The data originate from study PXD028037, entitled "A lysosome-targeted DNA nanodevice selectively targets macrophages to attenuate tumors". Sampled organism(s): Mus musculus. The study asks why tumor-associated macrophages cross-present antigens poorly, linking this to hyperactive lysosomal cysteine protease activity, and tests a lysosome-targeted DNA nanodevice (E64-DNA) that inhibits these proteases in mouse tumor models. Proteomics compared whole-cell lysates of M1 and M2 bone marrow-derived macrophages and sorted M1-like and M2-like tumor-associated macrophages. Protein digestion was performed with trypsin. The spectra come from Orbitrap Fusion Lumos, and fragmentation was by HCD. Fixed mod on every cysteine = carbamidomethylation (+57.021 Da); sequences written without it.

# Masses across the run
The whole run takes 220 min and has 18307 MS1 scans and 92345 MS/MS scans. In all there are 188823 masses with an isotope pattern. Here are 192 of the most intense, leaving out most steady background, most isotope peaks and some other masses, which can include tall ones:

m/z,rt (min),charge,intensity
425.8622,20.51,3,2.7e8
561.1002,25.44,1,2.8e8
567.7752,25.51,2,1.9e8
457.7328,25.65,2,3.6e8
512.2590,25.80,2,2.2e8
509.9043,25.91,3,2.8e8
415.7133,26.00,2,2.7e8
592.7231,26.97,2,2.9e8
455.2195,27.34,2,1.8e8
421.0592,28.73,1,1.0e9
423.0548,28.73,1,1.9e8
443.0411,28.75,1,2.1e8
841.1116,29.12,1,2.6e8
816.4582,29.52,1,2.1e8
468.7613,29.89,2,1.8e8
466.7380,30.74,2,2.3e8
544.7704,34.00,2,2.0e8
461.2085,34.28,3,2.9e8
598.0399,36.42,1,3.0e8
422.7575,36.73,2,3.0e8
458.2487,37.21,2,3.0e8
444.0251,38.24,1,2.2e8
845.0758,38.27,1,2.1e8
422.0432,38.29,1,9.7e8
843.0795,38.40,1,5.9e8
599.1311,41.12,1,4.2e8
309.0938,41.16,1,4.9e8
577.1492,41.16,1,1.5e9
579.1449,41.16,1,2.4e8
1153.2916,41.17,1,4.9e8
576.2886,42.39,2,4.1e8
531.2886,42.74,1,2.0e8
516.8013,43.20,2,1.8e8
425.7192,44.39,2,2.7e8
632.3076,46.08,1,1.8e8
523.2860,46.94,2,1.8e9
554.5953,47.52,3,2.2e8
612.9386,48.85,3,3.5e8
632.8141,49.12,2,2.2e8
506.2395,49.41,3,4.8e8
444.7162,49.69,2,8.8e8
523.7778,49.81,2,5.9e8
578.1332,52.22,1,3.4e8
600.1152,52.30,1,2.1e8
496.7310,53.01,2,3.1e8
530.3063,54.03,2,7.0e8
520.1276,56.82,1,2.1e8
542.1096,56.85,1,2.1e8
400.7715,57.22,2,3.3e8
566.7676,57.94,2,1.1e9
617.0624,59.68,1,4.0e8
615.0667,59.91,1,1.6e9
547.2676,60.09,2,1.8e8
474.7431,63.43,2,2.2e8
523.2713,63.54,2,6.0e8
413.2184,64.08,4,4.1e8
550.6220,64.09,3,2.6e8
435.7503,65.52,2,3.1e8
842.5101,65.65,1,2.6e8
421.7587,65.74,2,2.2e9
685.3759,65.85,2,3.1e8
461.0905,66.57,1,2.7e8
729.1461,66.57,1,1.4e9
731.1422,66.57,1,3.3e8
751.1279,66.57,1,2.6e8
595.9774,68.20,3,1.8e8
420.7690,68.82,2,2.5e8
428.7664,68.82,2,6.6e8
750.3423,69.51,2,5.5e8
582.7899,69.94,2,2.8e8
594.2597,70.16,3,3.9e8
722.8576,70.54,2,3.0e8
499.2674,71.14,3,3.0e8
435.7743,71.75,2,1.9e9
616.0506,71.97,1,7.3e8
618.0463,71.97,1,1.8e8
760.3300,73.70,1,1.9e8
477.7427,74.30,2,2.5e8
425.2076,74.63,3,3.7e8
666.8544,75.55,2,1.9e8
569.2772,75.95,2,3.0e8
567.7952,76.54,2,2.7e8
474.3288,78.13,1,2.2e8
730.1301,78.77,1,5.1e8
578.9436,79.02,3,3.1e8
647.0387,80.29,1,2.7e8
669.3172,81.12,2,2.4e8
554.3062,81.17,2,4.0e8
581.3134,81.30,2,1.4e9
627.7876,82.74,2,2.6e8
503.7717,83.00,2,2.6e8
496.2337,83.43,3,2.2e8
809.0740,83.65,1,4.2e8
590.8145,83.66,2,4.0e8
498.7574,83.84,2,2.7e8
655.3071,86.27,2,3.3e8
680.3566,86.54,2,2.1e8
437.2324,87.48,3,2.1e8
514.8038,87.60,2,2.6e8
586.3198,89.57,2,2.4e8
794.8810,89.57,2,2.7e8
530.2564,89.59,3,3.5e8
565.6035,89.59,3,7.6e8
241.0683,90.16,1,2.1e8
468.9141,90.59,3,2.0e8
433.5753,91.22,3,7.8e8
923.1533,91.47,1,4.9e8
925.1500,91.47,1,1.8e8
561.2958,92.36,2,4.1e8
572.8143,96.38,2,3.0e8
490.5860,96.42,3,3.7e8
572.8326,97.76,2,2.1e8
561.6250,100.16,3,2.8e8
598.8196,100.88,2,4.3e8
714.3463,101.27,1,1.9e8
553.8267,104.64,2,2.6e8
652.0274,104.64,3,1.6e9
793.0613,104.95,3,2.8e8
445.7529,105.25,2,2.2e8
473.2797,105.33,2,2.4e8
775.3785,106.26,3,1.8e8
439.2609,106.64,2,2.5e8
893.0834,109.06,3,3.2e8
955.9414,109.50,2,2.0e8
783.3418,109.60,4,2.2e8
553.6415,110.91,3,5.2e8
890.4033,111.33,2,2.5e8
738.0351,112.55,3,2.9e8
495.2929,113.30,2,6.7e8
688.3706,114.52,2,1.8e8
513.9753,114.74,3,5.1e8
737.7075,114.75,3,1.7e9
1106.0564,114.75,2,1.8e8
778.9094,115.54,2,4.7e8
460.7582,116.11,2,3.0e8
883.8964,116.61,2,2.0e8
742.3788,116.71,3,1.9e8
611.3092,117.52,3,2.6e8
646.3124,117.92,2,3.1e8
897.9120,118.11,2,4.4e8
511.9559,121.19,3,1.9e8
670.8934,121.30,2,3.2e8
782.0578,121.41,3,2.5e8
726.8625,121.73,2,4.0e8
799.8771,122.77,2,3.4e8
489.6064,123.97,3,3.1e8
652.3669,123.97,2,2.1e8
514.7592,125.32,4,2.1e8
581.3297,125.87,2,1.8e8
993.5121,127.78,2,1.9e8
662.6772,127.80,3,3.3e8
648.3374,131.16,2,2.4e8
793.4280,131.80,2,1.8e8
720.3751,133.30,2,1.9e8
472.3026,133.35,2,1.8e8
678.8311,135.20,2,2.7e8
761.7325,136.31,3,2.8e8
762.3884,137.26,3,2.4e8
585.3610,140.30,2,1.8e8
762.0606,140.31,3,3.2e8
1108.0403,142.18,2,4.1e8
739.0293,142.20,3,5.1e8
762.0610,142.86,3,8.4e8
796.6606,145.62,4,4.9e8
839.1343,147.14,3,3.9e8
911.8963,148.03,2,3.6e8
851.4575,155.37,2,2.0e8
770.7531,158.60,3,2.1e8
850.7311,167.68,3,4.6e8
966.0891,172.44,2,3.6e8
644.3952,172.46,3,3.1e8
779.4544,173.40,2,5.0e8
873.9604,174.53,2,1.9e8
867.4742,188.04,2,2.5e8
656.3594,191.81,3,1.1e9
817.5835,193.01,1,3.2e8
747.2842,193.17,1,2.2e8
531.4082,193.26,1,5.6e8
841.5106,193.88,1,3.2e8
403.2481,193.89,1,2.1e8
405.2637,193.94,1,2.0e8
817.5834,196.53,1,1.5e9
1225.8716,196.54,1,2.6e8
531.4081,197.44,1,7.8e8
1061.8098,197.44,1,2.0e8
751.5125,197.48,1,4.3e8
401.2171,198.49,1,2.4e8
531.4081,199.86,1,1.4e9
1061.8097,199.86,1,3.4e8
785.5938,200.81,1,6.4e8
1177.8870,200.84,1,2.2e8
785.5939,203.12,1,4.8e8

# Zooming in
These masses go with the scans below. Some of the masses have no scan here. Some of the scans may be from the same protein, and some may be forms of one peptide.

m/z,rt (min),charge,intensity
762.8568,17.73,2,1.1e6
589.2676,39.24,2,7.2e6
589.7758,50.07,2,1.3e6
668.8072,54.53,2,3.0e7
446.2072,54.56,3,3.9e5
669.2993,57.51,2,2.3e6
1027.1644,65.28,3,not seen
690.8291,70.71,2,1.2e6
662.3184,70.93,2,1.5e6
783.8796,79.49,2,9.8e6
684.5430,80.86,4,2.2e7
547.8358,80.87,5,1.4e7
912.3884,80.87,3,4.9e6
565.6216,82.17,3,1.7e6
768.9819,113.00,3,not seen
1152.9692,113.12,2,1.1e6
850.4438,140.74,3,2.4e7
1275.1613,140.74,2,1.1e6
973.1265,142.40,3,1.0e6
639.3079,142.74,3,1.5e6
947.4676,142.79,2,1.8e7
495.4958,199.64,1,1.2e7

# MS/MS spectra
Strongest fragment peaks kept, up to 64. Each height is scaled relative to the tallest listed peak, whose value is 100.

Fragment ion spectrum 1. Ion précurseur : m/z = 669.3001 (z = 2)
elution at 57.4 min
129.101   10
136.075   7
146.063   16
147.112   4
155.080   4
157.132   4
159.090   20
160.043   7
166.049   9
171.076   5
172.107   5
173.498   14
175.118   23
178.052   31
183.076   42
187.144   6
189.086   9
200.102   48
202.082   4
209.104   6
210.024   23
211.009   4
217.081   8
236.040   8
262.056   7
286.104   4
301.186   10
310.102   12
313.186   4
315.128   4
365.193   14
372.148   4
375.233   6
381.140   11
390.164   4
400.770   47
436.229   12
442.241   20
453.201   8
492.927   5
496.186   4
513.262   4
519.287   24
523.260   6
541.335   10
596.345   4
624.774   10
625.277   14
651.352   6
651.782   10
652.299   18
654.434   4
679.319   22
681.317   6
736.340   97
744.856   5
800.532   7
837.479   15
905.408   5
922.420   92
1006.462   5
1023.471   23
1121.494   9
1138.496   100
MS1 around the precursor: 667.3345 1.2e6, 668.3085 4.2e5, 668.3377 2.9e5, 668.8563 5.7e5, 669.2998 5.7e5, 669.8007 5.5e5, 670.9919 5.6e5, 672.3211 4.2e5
Best hit: AQN[Deamidated]TWGCGSSLR, very high, 99%
From: Prelamin-A/C (Lmna, P48678)
Explained peaks: [(159.090, "imm. W"), (172.107, "a2+"), (175.118, "y1+"), (183.076, "b2-NH3+"), (189.086, "internal N[Deamidated]T-CO"), (200.102, "b2+"), (217.081, "internal N[Deamidated]T"), (315.128, "b3+"), (375.233, "y3+"), (453.201, "y8-NH3++"), (519.287, "y5+"), (624.774, "y11-H2O++"), (625.277, "y11-H2O++ isotope"), (679.319, "y6+"), (736.340, "y7+"), (922.420, "y8+"), (1023.471, "y9+"), (1138.496, "y10+")]

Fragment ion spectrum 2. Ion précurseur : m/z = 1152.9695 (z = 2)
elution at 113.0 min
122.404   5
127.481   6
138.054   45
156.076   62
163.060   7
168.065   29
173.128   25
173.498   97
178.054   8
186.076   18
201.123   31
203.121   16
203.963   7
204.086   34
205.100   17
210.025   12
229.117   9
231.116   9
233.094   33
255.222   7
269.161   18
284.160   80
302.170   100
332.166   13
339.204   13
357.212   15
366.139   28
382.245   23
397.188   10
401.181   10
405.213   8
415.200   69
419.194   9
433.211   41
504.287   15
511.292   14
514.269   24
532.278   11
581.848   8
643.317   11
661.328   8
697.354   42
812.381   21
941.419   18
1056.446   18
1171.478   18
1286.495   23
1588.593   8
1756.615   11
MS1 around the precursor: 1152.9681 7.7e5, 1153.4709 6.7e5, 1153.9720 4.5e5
Best hit: SLTMVEDNEDDDEDGEELLH, very high, 99%
From: Prelamin-A/C (Lmna, P48678)
Explained peaks: [(156.076, "y1+"), (173.128, "a2+"), (201.123, "b2+"), (203.121, "internal MV-CO"), (205.100, "internal TM-CO"), (229.117, "internal VE"), (231.116, "internal MV"), (233.094, "internal TM"), (269.161, "y2+"), (284.160, "b3-H2O+"), (302.170, "b3+"), (332.166, "internal TMV"), (382.245, "y3+"), (405.213, "a4+"), (415.200, "b4-H2O+"), (433.211, "b4+"), (504.287, "a5+"), (511.292, "y4+"), (514.269, "b5-H2O+"), (532.278, "b5+"), (643.317, "b6-H2O+"), (661.328, "b6+"), (697.354, "y6+"), (812.381, "y7+"), (941.419, "y8+"), (1056.446, "y9+"), (1171.478, "y10+"), (1286.495, "y11+"), (1756.615, "y15-NH3+")]

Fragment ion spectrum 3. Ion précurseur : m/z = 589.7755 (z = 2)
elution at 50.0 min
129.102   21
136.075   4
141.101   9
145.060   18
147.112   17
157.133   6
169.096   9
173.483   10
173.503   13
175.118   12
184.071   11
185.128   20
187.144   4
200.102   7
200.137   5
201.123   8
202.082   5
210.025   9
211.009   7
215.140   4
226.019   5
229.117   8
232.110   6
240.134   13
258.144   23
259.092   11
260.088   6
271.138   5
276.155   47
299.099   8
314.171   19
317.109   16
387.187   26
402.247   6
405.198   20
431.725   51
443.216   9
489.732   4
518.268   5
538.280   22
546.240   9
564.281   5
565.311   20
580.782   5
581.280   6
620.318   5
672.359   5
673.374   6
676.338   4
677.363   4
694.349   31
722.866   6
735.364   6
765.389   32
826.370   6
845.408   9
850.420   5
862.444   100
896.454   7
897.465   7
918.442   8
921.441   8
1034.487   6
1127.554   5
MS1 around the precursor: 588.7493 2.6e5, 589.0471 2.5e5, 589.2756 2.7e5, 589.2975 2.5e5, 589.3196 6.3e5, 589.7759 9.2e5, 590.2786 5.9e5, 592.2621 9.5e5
Best hit: GSGDPAEYNLR, very high, 99%
From: Prelamin-A/C (Lmna, P48678)
Explained peaks: [(136.075, "imm. Y"), (141.101, "internal PA-CO"), (145.060, "b2+"), (169.096, "internal PA"), (175.118, "y1+"), (184.071, "b3-H2O+"), (202.082, "b3+"), (260.088, "internal SGD"), (299.099, "b4-H2O+"), (317.109, "b4+"), (402.247, "y3+"), (431.725, "y7++"), (565.311, "y4+"), (676.338, "y5-H2O+"), (694.349, "y5+"), (765.389, "y6+"), (845.408, "y7-NH3+"), (862.444, "y7+"), (1034.487, "y9+")]

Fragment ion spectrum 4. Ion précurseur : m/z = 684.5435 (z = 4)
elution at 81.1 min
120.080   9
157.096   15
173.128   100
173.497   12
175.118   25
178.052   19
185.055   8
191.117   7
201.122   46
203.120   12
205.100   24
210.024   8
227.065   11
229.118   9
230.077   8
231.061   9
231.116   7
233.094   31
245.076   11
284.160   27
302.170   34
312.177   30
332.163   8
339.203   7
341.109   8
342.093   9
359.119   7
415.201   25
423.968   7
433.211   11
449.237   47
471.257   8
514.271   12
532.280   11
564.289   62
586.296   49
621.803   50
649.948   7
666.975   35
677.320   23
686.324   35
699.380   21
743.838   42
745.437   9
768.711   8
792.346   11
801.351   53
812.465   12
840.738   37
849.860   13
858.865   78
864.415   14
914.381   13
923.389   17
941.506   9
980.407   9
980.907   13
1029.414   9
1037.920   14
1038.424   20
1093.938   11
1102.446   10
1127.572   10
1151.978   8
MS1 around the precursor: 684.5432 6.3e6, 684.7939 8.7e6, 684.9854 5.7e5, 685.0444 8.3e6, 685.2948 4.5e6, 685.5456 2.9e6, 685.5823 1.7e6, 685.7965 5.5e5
Compared with scan 2, this peptide measures about 430.22 Da heavier. Shared peaks include scan 2's b2+, b3+, b4+ and b5+. Moved by the same mass: that scan's y1+ to 586.296 (y4+ here), y2+ to 699.380 (y5+ here), y3+ to 812.465 (y6+ here), y4+ to 941.506 (y7+ here), y6+ to 1127.572 (y9+ here).
Best hit: SLTMVEDNEDDDEDGEELLHHHR, very high, 99%
From: Prelamin-A/C (Lmna, P48678)
Explained peaks: [(173.128, "a2+"), (175.118, "y1+"), (201.122, "b2+"), (203.120, "internal MV-CO"), (205.100, "internal TM-CO"), (227.065, "internal ED-H2O"), (229.118, "internal VE"), (230.077, "internal DN"), (231.061, "internal DD"), (231.116, "internal MV"), (233.094, "internal TM"), (245.076, "internal ED"), (284.160, "b3-H2O+"), (302.170, "b3+"), (312.177, "y2+"), (332.163, "internal TMV"), (341.109, "internal EDN-H2O"), (359.119, "internal EDN"), (415.201, "b4-H2O+"), (433.211, "b4+"), (449.237, "y3+"), (471.257, "y7++"), (514.271, "b5-H2O+"), (532.280, "b5+"), (564.289, "y9++"), (586.296, "y4+"), (621.803, "y10++"), (677.320, "y11-H2O++"), (686.324, "y11++"), (699.380, "y5+"), (743.838, "y12++"), (792.346, "y13-H2O++"), (801.351, "y13++"), (812.465, "y6+"), (849.860, "y14-H2O++"), (858.865, "y14++"), (914.381, "y15-H2O++"), (923.389, "y15++"), (941.506, "y7+"), (980.407, "y16++"), (980.907, "y16++ isotope"), (1029.414, "y17-NH3++"), (1037.920, "y17++"), (1038.424, "y17++ isotope"), (1093.938, "y18-NH3++"), (1102.446, "y18++"), (1127.572, "y9+"), (1151.978, "y19++")]

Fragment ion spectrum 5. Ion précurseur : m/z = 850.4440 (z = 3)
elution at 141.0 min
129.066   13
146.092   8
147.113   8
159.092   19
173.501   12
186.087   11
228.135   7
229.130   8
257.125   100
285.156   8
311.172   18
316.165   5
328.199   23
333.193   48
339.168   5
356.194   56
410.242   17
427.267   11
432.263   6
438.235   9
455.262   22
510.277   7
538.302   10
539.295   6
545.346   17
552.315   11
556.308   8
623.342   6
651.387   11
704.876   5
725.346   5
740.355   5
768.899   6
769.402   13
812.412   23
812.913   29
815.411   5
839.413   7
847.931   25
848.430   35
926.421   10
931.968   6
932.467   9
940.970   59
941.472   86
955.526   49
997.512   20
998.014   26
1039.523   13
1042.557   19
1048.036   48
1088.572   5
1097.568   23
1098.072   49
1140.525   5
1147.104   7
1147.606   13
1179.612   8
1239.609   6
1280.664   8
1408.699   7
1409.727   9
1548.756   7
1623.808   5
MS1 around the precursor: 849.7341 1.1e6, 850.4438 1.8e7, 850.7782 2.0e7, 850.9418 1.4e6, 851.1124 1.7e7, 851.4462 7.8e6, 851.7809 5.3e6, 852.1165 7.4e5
Best hit: AGQVVTIWASGAGATHSPPTDLVWK, very high, 99%
From: Prelamin-A/C (Lmna, P48678)
Explained peaks: [(129.066, "b2+"), (147.113, "y1+"), (159.092, "imm. W"), (186.087, "internal GQ"), (228.135, "internal QV"), (229.130, "a3+"), (257.125, "b3+"), (285.156, "internal GQV"), (316.165, "y2-NH3+"), (328.199, "a4+"), (333.193, "y2+"), (339.168, "b4-NH3+"), (356.194, "b4+"), (427.267, "a5+"), (432.263, "y3+"), (438.235, "b5-NH3+"), (455.262, "b5+"), (538.302, "b6-H2O+"), (545.346, "y4+"), (556.308, "b6+"), (623.342, "internal PPTDLV"), (651.387, "b7-H2O+"), (768.899, "y15++"), (812.412, "y16++"), (812.913, "y16++ isotope"), (839.413, "y17-NH3++"), (847.931, "y17++"), (848.430, "y17++ isotope"), (931.968, "y18-H2O++"), (932.467, "y18-H2O++ isotope"), (940.970, "y18++"), (941.472, "y18++ isotope"), (955.526, "y8+"), (997.512, "y19++"), (998.014, "y19++ isotope"), (1039.523, "y20-NH3++"), (1042.557, "y9+"), (1048.036, "y20++"), (1088.572, "y21-H2O++"), (1097.568, "y21++"), (1098.072, "y21++ isotope"), (1147.104, "y22++"), (1147.606, "y22++ isotope"), (1179.612, "y10+"), (1280.664, "y11+"), (1623.808, "y16+")]

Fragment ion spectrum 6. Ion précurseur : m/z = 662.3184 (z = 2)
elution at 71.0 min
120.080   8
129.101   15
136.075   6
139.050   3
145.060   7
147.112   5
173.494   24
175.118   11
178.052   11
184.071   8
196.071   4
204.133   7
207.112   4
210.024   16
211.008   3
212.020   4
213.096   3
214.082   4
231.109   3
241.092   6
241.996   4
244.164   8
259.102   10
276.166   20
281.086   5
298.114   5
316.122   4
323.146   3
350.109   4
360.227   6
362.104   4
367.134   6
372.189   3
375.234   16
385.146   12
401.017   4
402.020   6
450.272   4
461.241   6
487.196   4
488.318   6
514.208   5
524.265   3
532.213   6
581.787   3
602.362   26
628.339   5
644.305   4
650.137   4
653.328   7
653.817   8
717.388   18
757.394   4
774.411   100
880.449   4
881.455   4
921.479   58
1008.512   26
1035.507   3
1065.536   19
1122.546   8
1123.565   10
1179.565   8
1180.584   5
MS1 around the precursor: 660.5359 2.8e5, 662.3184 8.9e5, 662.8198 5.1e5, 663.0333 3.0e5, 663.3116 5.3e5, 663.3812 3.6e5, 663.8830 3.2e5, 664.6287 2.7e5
Best hit: GSGGGSFGDNLVTR, very high, 99%
From: Prelamin-A/C (Lmna, P48678)
Explained peaks: [(120.080, "imm. F"), (145.060, "b2+"), (175.118, "y1+"), (184.071, "b3-H2O+"), (231.109, "a4+"), (241.092, "b4-H2O+"), (259.102, "b4+"), (276.166, "y2+"), (298.114, "b5-H2O+"), (316.122, "b5+"), (375.234, "y3+"), (385.146, "b6-H2O+"), (461.241, "y8++"), (488.318, "y4+"), (524.265, "y10-H2O++"), (532.213, "b7-H2O+"), (581.787, "y12-NH3++"), (602.362, "y5+"), (717.388, "y6+"), (757.394, "y7-NH3+"), (774.411, "y7+"), (921.479, "y8+"), (1008.512, "y9+"), (1065.536, "y10+"), (1122.546, "y11+"), (1179.565, "y12+")]

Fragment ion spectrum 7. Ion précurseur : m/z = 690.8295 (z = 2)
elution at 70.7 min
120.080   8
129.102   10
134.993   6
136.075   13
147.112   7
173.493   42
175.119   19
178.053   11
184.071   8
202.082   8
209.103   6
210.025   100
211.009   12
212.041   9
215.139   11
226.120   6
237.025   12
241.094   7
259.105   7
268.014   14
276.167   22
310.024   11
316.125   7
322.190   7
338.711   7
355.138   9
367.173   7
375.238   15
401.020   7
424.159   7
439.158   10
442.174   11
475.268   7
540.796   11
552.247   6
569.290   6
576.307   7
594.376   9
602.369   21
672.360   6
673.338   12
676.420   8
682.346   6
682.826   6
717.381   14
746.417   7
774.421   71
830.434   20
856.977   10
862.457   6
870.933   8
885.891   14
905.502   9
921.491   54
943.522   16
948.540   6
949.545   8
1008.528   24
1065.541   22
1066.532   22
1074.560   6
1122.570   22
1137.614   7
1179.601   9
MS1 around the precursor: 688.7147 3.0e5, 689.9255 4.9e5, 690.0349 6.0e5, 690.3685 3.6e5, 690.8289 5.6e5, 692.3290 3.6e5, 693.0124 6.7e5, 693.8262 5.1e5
Relative to scan 6, this peptide measures about 57.02 Da heavier. Shared peaks include scan 6's y3+, y5+, y6+, y7+, y8+, y9+, y10+ and y11+. Moved by the same mass: that scan's b2+ to 202.082 (b3+ here), b4+ to 316.125 (b5+ here).
Best hit: GGSGGGSFGDNLVTR, very high, 99%
From: Prelamin-A/C (Lmna, P48678)
Explained peaks: [(120.080, "imm. F"), (175.119, "y1+"), (184.071, "b3-H2O+"), (202.082, "b3+"), (241.094, "b4-H2O+"), (259.105, "b4+"), (276.167, "y2+"), (316.125, "b5+"), (355.138, "b6-H2O+"), (375.238, "y3+"), (442.174, "b7-H2O+"), (602.369, "y5+"), (717.381, "y6+"), (774.421, "y7+"), (921.491, "y8+"), (1008.528, "y9+"), (1065.541, "y10+"), (1122.570, "y11+"), (1179.601, "y12+")]

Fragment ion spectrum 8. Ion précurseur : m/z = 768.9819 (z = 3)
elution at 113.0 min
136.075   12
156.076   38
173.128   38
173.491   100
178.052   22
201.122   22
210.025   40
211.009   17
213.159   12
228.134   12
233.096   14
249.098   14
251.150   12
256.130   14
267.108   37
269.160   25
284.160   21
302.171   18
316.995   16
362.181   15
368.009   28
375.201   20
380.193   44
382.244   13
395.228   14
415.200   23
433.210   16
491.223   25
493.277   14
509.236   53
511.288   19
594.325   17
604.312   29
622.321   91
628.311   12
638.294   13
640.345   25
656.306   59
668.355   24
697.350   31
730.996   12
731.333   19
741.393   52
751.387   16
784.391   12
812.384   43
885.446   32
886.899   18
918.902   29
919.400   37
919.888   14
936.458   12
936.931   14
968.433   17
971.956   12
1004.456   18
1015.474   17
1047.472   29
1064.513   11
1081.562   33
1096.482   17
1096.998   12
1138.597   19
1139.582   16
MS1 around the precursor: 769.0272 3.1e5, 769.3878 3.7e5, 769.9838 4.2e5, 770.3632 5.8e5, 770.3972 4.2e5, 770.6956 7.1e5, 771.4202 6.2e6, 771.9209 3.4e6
Same neutral mass as scan 2, in a different charge state and at about the same time. The peaks in common include scan 2's b3+, b4+, y1+, y2+, y3+, y4+, y6+ and y7+.
Best hit: SLTMVEDNEDDDEDGEELLH, high, 90%
From: Prelamin-A/C (Lmna, P48678)
Explained peaks: [(156.076, "y1+"), (173.128, "a2+"), (201.122, "b2+"), (251.150, "y2-H2O+"), (269.160, "y2+"), (284.160, "b3-H2O+"), (302.171, "b3+"), (382.244, "y3+"), (415.200, "b4-H2O+"), (433.210, "b4+"), (493.277, "y4-H2O+"), (511.288, "y4+"), (622.321, "y5-H2O+"), (697.350, "y6+"), (812.384, "y7+")]

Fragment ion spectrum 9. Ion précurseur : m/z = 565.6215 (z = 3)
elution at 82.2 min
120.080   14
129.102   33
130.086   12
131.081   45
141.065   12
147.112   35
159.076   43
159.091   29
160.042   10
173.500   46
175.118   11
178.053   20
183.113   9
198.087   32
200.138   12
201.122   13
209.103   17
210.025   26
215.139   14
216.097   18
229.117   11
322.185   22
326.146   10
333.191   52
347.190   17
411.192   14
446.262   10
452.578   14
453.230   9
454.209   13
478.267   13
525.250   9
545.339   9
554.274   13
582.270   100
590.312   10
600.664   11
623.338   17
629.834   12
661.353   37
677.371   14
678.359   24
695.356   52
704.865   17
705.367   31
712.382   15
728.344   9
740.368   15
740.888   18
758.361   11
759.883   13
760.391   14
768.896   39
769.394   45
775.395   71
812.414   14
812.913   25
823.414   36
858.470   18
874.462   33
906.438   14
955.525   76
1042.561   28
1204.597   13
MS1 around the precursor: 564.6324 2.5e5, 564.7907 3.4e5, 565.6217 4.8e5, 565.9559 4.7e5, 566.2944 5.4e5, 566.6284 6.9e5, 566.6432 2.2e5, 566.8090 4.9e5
Compared with scan 5, this peptide measures about 854.47 Da lighter. The peaks in common include scan 5's y1+, y2+, y4+, y8+, y9+, y15++ and y16++.
Best hit: ASGAGATHSPPTDLVWK, very high, 99%
From: Prelamin-A/C (Lmna, P48678)
Explained peaks: [(129.102, "y1-H2O+"), (130.086, "y1-NH3+"), (131.081, "a2+"), (141.065, "b2-H2O+"), (147.112, "y1+"), (159.076, "b2+"), (159.091, "imm. W"), (198.087, "b3-H2O+"), (216.097, "b3+"), (326.146, "b5-H2O+"), (333.191, "y2+"), (478.267, "y8++"), (545.339, "y4+"), (590.312, "y10++"), (623.338, "internal PPTDLV"), (704.865, "y13++"), (759.883, "y15-H2O++"), (760.391, "y15-NH3++"), (768.896, "y15++"), (769.394, "y15++ isotope"), (812.414, "y16++"), (812.913, "y16++ isotope"), (858.470, "y7+"), (955.525, "y8+"), (1042.561, "y9+")]

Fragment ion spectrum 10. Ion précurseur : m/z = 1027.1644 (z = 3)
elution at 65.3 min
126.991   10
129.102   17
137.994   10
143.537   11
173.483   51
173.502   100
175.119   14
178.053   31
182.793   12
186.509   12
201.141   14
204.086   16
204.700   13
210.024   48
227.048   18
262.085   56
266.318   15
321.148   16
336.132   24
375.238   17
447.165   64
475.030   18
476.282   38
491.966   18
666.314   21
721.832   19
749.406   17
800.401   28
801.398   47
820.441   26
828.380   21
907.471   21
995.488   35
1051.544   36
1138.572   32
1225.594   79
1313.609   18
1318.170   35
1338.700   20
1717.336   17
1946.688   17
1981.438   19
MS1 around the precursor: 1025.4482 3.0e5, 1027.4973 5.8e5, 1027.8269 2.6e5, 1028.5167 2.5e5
Best hit: TCGQPADKAAGGAGAQVGGSISSGSSASSVTVTR, high, 90%
From: Prelamin-A/C (Lmna, P48678)
Explained peaks: [(175.119, "y1+"), (262.085, "b2+"), (375.238, "y3+"), (447.165, "b4+"), (476.282, "y4+"), (749.406, "y7+"), (820.441, "y8+"), (907.471, "y9+"), (1051.544, "y11+"), (1138.572, "y12+"), (1225.594, "y13+"), (1313.609, "b15+"), (1338.700, "y14+")]

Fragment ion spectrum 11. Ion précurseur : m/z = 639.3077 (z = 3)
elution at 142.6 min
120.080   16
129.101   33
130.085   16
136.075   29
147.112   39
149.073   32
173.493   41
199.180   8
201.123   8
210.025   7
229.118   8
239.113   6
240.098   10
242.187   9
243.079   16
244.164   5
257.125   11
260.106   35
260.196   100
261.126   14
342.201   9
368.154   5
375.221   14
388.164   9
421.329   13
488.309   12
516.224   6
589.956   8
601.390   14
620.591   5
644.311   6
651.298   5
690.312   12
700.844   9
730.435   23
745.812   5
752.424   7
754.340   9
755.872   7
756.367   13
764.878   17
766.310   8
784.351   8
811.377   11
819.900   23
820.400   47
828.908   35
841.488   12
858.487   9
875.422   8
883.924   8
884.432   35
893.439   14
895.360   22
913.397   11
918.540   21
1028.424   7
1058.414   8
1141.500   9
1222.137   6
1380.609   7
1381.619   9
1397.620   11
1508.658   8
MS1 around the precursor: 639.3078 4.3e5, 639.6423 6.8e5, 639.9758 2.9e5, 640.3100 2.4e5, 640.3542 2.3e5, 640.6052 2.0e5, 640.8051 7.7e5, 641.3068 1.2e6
Best hit: MQQQLDEYQELLDIK plus a sodium ion in place of a proton (+21.982 Da), site not determined, high, 90%
From: Prelamin-A/C (Lmna, P48678)
Explained peaks: [(129.101, "y1-H2O+"), (130.085, "y1-NH3+"), (136.075, "imm. Y"), (147.112, "y1+"), (201.123, "internal LD-CO"), (229.118, "internal LD"), (242.187, "y2-H2O+"), (243.079, "b2-NH3+"), (257.125, "internal QQ"), (260.106, "b2+"), (260.196, "y2+"), (342.201, "internal LLD"), (375.221, "y3+"), (388.164, "b3+"), (488.309, "y4+"), (516.224, "b4+"), (601.390, "y5+"), (644.311, "y10++"), (700.844, "y11++"), (730.435, "y6+"), (755.872, "y12-H2O++"), (756.367, "y12-NH3++"), (764.878, "y12++"), (766.310, "b6+"), (819.900, "y13-H2O++"), (820.400, "y13-NH3++"), (828.908, "y13++"), (858.487, "y7+"), (883.924, "y14-H2O++"), (884.432, "y14-NH3++"), (895.360, "b7+"), (1058.414, "b8+")]

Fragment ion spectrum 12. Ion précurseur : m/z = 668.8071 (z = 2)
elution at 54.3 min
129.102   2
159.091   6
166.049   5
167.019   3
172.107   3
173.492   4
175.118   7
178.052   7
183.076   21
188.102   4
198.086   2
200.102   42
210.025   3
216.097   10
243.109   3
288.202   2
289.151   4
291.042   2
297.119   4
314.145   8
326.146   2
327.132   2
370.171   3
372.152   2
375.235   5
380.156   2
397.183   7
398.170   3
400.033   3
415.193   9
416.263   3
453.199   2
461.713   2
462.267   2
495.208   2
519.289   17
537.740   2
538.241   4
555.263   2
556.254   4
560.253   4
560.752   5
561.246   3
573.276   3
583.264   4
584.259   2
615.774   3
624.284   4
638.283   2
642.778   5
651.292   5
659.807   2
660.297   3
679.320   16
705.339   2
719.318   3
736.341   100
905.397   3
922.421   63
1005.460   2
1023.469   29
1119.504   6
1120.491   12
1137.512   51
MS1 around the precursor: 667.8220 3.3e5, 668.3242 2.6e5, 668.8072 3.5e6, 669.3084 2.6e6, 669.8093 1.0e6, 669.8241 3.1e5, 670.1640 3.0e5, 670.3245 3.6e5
Against scan 1, the neutral mass is about 0.99 Da lighter. Shared peaks include that scan's b2+, y1+, y3+, y5+, y6+, y7+, y8+ and y9+. Shifted by that mass: scan 1's b3+ to 314.145, y10+ to 1137.512.
Best hit: AQNTWGCGSSLR, very high, 99%
From: Prelamin-A/C (Lmna, P48678)
Explained peaks: [(159.091, "imm. W"), (172.107, "a2+"), (175.118, "y1+"), (183.076, "b2-NH3+"), (188.102, "internal NT-CO"), (198.086, "internal NT-H2O"), (200.102, "b2+"), (216.097, "internal NT"), (243.109, "internal QN"), (288.202, "y2+"), (297.119, "b3-NH3+"), (314.145, "b3+"), (375.235, "y3+"), (397.183, "b4-H2O+"), (398.170, "b4-NH3+"), (415.193, "b4+"), (453.199, "y8-NH3++"), (461.713, "y8++"), (462.267, "y4+"), (519.289, "y5+"), (560.253, "y10-H2O++"), (560.752, "y10-NH3++"), (583.264, "b5-H2O+"), (624.284, "y11-H2O++"), (659.807, "parent-H2O++"), (660.297, "parent-NH3++"), (679.320, "y6+"), (719.318, "y7-NH3+"), (736.341, "y7+"), (905.397, "y8-NH3+"), (922.421, "y8+"), (1005.460, "y9-H2O+"), (1023.469, "y9+"), (1119.504, "y10-H2O+"), (1120.491, "y10-NH3+"), (1137.512, "y10+")]

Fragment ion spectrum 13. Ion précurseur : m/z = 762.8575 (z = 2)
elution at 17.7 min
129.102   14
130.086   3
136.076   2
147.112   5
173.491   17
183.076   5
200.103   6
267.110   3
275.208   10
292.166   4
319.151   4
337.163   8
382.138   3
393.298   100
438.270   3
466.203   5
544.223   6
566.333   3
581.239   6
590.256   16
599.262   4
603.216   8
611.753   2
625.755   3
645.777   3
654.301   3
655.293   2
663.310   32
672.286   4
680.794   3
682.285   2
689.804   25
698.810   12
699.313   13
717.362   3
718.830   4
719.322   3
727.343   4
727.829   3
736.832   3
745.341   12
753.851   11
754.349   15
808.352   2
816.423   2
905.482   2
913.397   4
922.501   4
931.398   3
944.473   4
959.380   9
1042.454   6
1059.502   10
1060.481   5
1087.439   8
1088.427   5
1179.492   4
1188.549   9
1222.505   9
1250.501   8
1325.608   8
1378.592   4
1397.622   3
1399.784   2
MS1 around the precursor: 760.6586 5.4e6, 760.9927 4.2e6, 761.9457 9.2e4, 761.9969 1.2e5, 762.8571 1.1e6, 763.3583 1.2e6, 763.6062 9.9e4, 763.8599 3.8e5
Best hit: AQHEDQVEQYKK with a sodium ion in place of a proton (+21.982 Da) (unlocalised), high, 90%
From: Prelamin-A/C (Lmna, P48678)
Explained peaks: [(129.102, "y1-H2O+"), (130.086, "y1-NH3+"), (136.076, "imm. Y"), (147.112, "y1+"), (183.076, "b2-NH3+"), (200.103, "b2+"), (267.110, "internal HE"), (275.208, "y2+"), (292.166, "internal YK"), (319.151, "b3-H2O+"), (337.163, "b3+"), (382.138, "internal HED"), (438.270, "y3+"), (466.203, "b4+"), (544.223, "b9++"), (566.333, "y4+"), (625.755, "b10++"), (654.301, "y10-H2O++"), (663.310, "y10++"), (680.794, "b11-H2O++"), (689.804, "b11++"), (717.362, "y5+"), (718.830, "y11-NH3++"), (727.343, "y11++"), (753.851, "parent-H2O++"), (754.349, "parent-NH3++"), (808.352, "b7+"), (816.423, "y6+"), (944.473, "y7+"), (959.380, "b8+"), (1059.502, "y8+"), (1087.439, "b9+"), (1188.549, "y9+"), (1222.505, "a10+"), (1250.501, "b10+"), (1325.608, "y10+"), (1378.592, "b11+")]

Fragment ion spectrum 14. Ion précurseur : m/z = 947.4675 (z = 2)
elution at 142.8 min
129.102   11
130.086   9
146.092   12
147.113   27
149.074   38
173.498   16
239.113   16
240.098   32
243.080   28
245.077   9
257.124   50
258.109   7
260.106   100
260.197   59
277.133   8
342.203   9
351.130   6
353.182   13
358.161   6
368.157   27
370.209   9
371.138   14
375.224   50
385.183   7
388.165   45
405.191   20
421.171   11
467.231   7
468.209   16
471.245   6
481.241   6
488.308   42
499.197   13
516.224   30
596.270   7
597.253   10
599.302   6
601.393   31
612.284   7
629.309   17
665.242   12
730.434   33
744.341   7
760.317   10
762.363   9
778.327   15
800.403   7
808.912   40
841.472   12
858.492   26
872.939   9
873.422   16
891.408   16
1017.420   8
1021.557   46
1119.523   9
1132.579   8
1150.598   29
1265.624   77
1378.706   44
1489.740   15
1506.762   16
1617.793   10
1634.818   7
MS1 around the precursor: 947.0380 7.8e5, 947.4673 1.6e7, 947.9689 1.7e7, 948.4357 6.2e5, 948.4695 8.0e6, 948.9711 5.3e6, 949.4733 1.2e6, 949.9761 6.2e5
Against scan 11, the neutral mass is about 21.98 Da lighter. Shared peaks include that scan's b4+, y1+, y2+, y3+, y4+, y5+, y6+ and y7+. Shifted by that mass: scan 11's b6+ to 744.341.
Best hit: MQQQLDEYQELLDIK, very high, 99%
From: Prelamin-A/C (Lmna, P48678)
Explained peaks: [(129.102, "y1-H2O+"), (130.086, "y1-NH3+"), (147.113, "y1+"), (240.098, "internal QE-H2O"), (243.080, "b2-NH3+"), (245.077, "internal DE"), (257.124, "internal QQ"), (258.109, "internal QE"), (260.106, "b2+"), (260.197, "y2+"), (342.203, "internal LLD"), (358.161, "internal LDE"), (370.209, "internal QQL"), (371.138, "b3-NH3+"), (375.224, "y3+"), (385.183, "internal QQQ"), (388.165, "b3+"), (421.171, "internal EYQ"), (471.245, "internal ELLD"), (488.308, "y4+"), (499.197, "b4-NH3+"), (516.224, "b4+"), (601.393, "y5+"), (612.284, "b5-NH3+"), (629.309, "b5+"), (730.434, "y6+"), (744.341, "b6+"), (808.912, "y13-H2O++"), (841.472, "y7-NH3+"), (858.492, "y7+"), (872.939, "y14-H2O++"), (1021.557, "y8+"), (1132.579, "y9-H2O+"), (1150.598, "y9+"), (1265.624, "y10+"), (1378.706, "y11+"), (1489.740, "y12-NH3+"), (1506.762, "y12+"), (1617.793, "y13-NH3+"), (1634.818, "y13+")]

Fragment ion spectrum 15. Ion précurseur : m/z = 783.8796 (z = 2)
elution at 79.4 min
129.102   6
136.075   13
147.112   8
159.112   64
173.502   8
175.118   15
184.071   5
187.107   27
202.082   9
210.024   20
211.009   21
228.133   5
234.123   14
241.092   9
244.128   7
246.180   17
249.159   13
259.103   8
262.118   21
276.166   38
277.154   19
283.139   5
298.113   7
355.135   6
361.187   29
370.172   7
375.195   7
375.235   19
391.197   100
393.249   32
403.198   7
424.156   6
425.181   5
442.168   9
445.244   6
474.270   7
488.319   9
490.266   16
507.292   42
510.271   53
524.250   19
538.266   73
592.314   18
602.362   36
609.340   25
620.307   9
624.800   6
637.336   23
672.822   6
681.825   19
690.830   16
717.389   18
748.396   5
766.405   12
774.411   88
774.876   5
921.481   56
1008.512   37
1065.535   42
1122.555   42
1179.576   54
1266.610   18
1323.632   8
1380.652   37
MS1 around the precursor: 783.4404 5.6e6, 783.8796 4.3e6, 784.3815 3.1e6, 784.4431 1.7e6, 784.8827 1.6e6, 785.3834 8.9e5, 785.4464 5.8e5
Relative to scan 7, this peptide measures about 186.10 Da heavier. Shared peaks include scan 7's y5+, y6+, y7+, y8+, y9+, y10+, y11+ and y12+.
Best hit: SVGGSGGGSFGDNLVTR, very high, 99%
From: Prelamin-A/C (Lmna, P48678)
Explained peaks: [(159.112, "a2+"), (175.118, "y1+"), (184.071, "internal GGS-H2O"), (187.107, "b2+"), (202.082, "internal GGS"), (228.133, "internal NL"), (244.128, "b3+"), (259.103, "internal GGSG"), (276.166, "y2+"), (283.139, "b4-H2O+"), (370.172, "b5-H2O+"), (375.235, "y3+"), (488.319, "y4+"), (602.362, "y5+"), (624.800, "y13-H2O++"), (681.825, "y15-H2O++"), (690.830, "y15++"), (717.389, "y6+"), (774.411, "y7+"), (774.876, "parent-H2O++"), (921.481, "y8+"), (1008.512, "y9+"), (1065.535, "y10+"), (1122.555, "y11+"), (1179.576, "y12+"), (1266.610, "y13+"), (1323.632, "y14+"), (1380.652, "y15+")]

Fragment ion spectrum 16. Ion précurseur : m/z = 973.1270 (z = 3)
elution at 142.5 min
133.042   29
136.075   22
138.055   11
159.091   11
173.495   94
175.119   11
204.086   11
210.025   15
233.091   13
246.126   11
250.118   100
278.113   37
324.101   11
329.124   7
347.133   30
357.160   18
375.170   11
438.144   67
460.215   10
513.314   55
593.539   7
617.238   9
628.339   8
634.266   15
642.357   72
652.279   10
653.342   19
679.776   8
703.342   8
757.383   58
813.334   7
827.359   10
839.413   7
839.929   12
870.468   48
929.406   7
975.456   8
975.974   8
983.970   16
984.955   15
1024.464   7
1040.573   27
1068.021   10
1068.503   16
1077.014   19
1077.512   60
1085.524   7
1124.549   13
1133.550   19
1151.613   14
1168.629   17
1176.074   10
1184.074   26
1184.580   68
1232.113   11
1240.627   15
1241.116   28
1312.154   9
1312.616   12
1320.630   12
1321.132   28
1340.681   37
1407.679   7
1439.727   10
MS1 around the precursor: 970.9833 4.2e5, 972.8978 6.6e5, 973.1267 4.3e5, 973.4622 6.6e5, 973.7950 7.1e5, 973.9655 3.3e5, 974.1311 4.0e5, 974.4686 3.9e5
Best hit: NYCLTLWCEHTVGDQGLIDEPIQR, very high, 99%
From: Neutrophil cytosol factor 2 (Ncf2, O70145)
Explained peaks: [(133.042, "imm. C(cam)"), (136.075, "imm. Y"), (159.091, "imm. W"), (175.119, "y1+"), (250.118, "a2+"), (278.113, "b2+"), (324.101, "internal YC"), (357.160, "internal CLT-H2O"), (375.170, "internal CLT"), (438.144, "b3+"), (513.314, "y4+"), (634.266, "b5-H2O+"), (642.357, "y5+"), (652.279, "b5+"), (757.383, "y6+"), (870.468, "y7+"), (975.456, "y17-NH3++"), (983.970, "y17++"), (1024.464, "b17++"), (1040.573, "y9+"), (1068.503, "y18-NH3++"), (1077.014, "y18++"), (1124.549, "y19-H2O++"), (1133.550, "y19++"), (1151.613, "y10-NH3+"), (1168.629, "y10+"), (1184.074, "y20++"), (1184.580, "y20++ isotope"), (1232.113, "y21-NH3++"), (1240.627, "y21++"), (1320.630, "y22++"), (1321.132, "y22++ isotope"), (1340.681, "y12+")]

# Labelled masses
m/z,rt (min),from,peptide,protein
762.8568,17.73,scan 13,"AQHEDQVEQYKK plus a sodium ion in place of a proton (+21.982 Da), site not determined",Lmna
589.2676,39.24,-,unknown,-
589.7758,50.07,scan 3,GSGDPAEYNLR,Lmna
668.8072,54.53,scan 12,AQNTWGCGSSLR,Lmna
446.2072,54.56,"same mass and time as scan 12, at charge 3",AQNTWGCGSSLR,Lmna
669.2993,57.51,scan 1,AQN[Deamidated]TWGCGSSLR,Lmna
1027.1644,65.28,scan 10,TCGQPADKAAGGAGAQVGGSISSGSSASSVTVTR,Lmna
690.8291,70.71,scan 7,GGSGGGSFGDNLVTR,Lmna
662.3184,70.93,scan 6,GSGGGSFGDNLVTR,Lmna
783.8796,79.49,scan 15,SVGGSGGGSFGDNLVTR,Lmna
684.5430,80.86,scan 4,SLTMVEDNEDDDEDGEELLHHHR,Lmna
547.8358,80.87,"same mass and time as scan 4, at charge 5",SLTMVEDNEDDDEDGEELLHHHR,Lmna
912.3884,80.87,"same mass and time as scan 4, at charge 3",SLTMVEDNEDDDEDGEELLHHHR,Lmna
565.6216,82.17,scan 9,ASGAGATHSPPTDLVWK,Lmna
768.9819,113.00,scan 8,SLTMVEDNEDDDEDGEELLH,Lmna
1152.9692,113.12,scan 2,SLTMVEDNEDDDEDGEELLH,Lmna
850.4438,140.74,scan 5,AGQVVTIWASGAGATHSPPTDLVWK,Lmna
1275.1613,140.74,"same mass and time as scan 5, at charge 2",AGQVVTIWASGAGATHSPPTDLVWK,Lmna
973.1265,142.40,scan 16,NYCLTLWCEHTVGDQGLIDEPIQR,Ncf2
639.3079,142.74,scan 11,"MQQQLDEYQELLDIK and a sodium ion in place of a proton (+21.982 Da), position not fixed by the fragments",Lmna
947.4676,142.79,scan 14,MQQQLDEYQELLDIK,Lmna
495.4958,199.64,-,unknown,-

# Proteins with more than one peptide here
- Scans 1, 2, 3, 4, 5, 6, 7, 8, 9, 10, 11, 12, 13, 14 and 15: 12 peptides of Prelamin-A/C (Lmna, P48678). These scans cover residues 250-261, 352-366, 491-527, 546-568, 574-584, 592-625 and 629-645 of its 665 residues.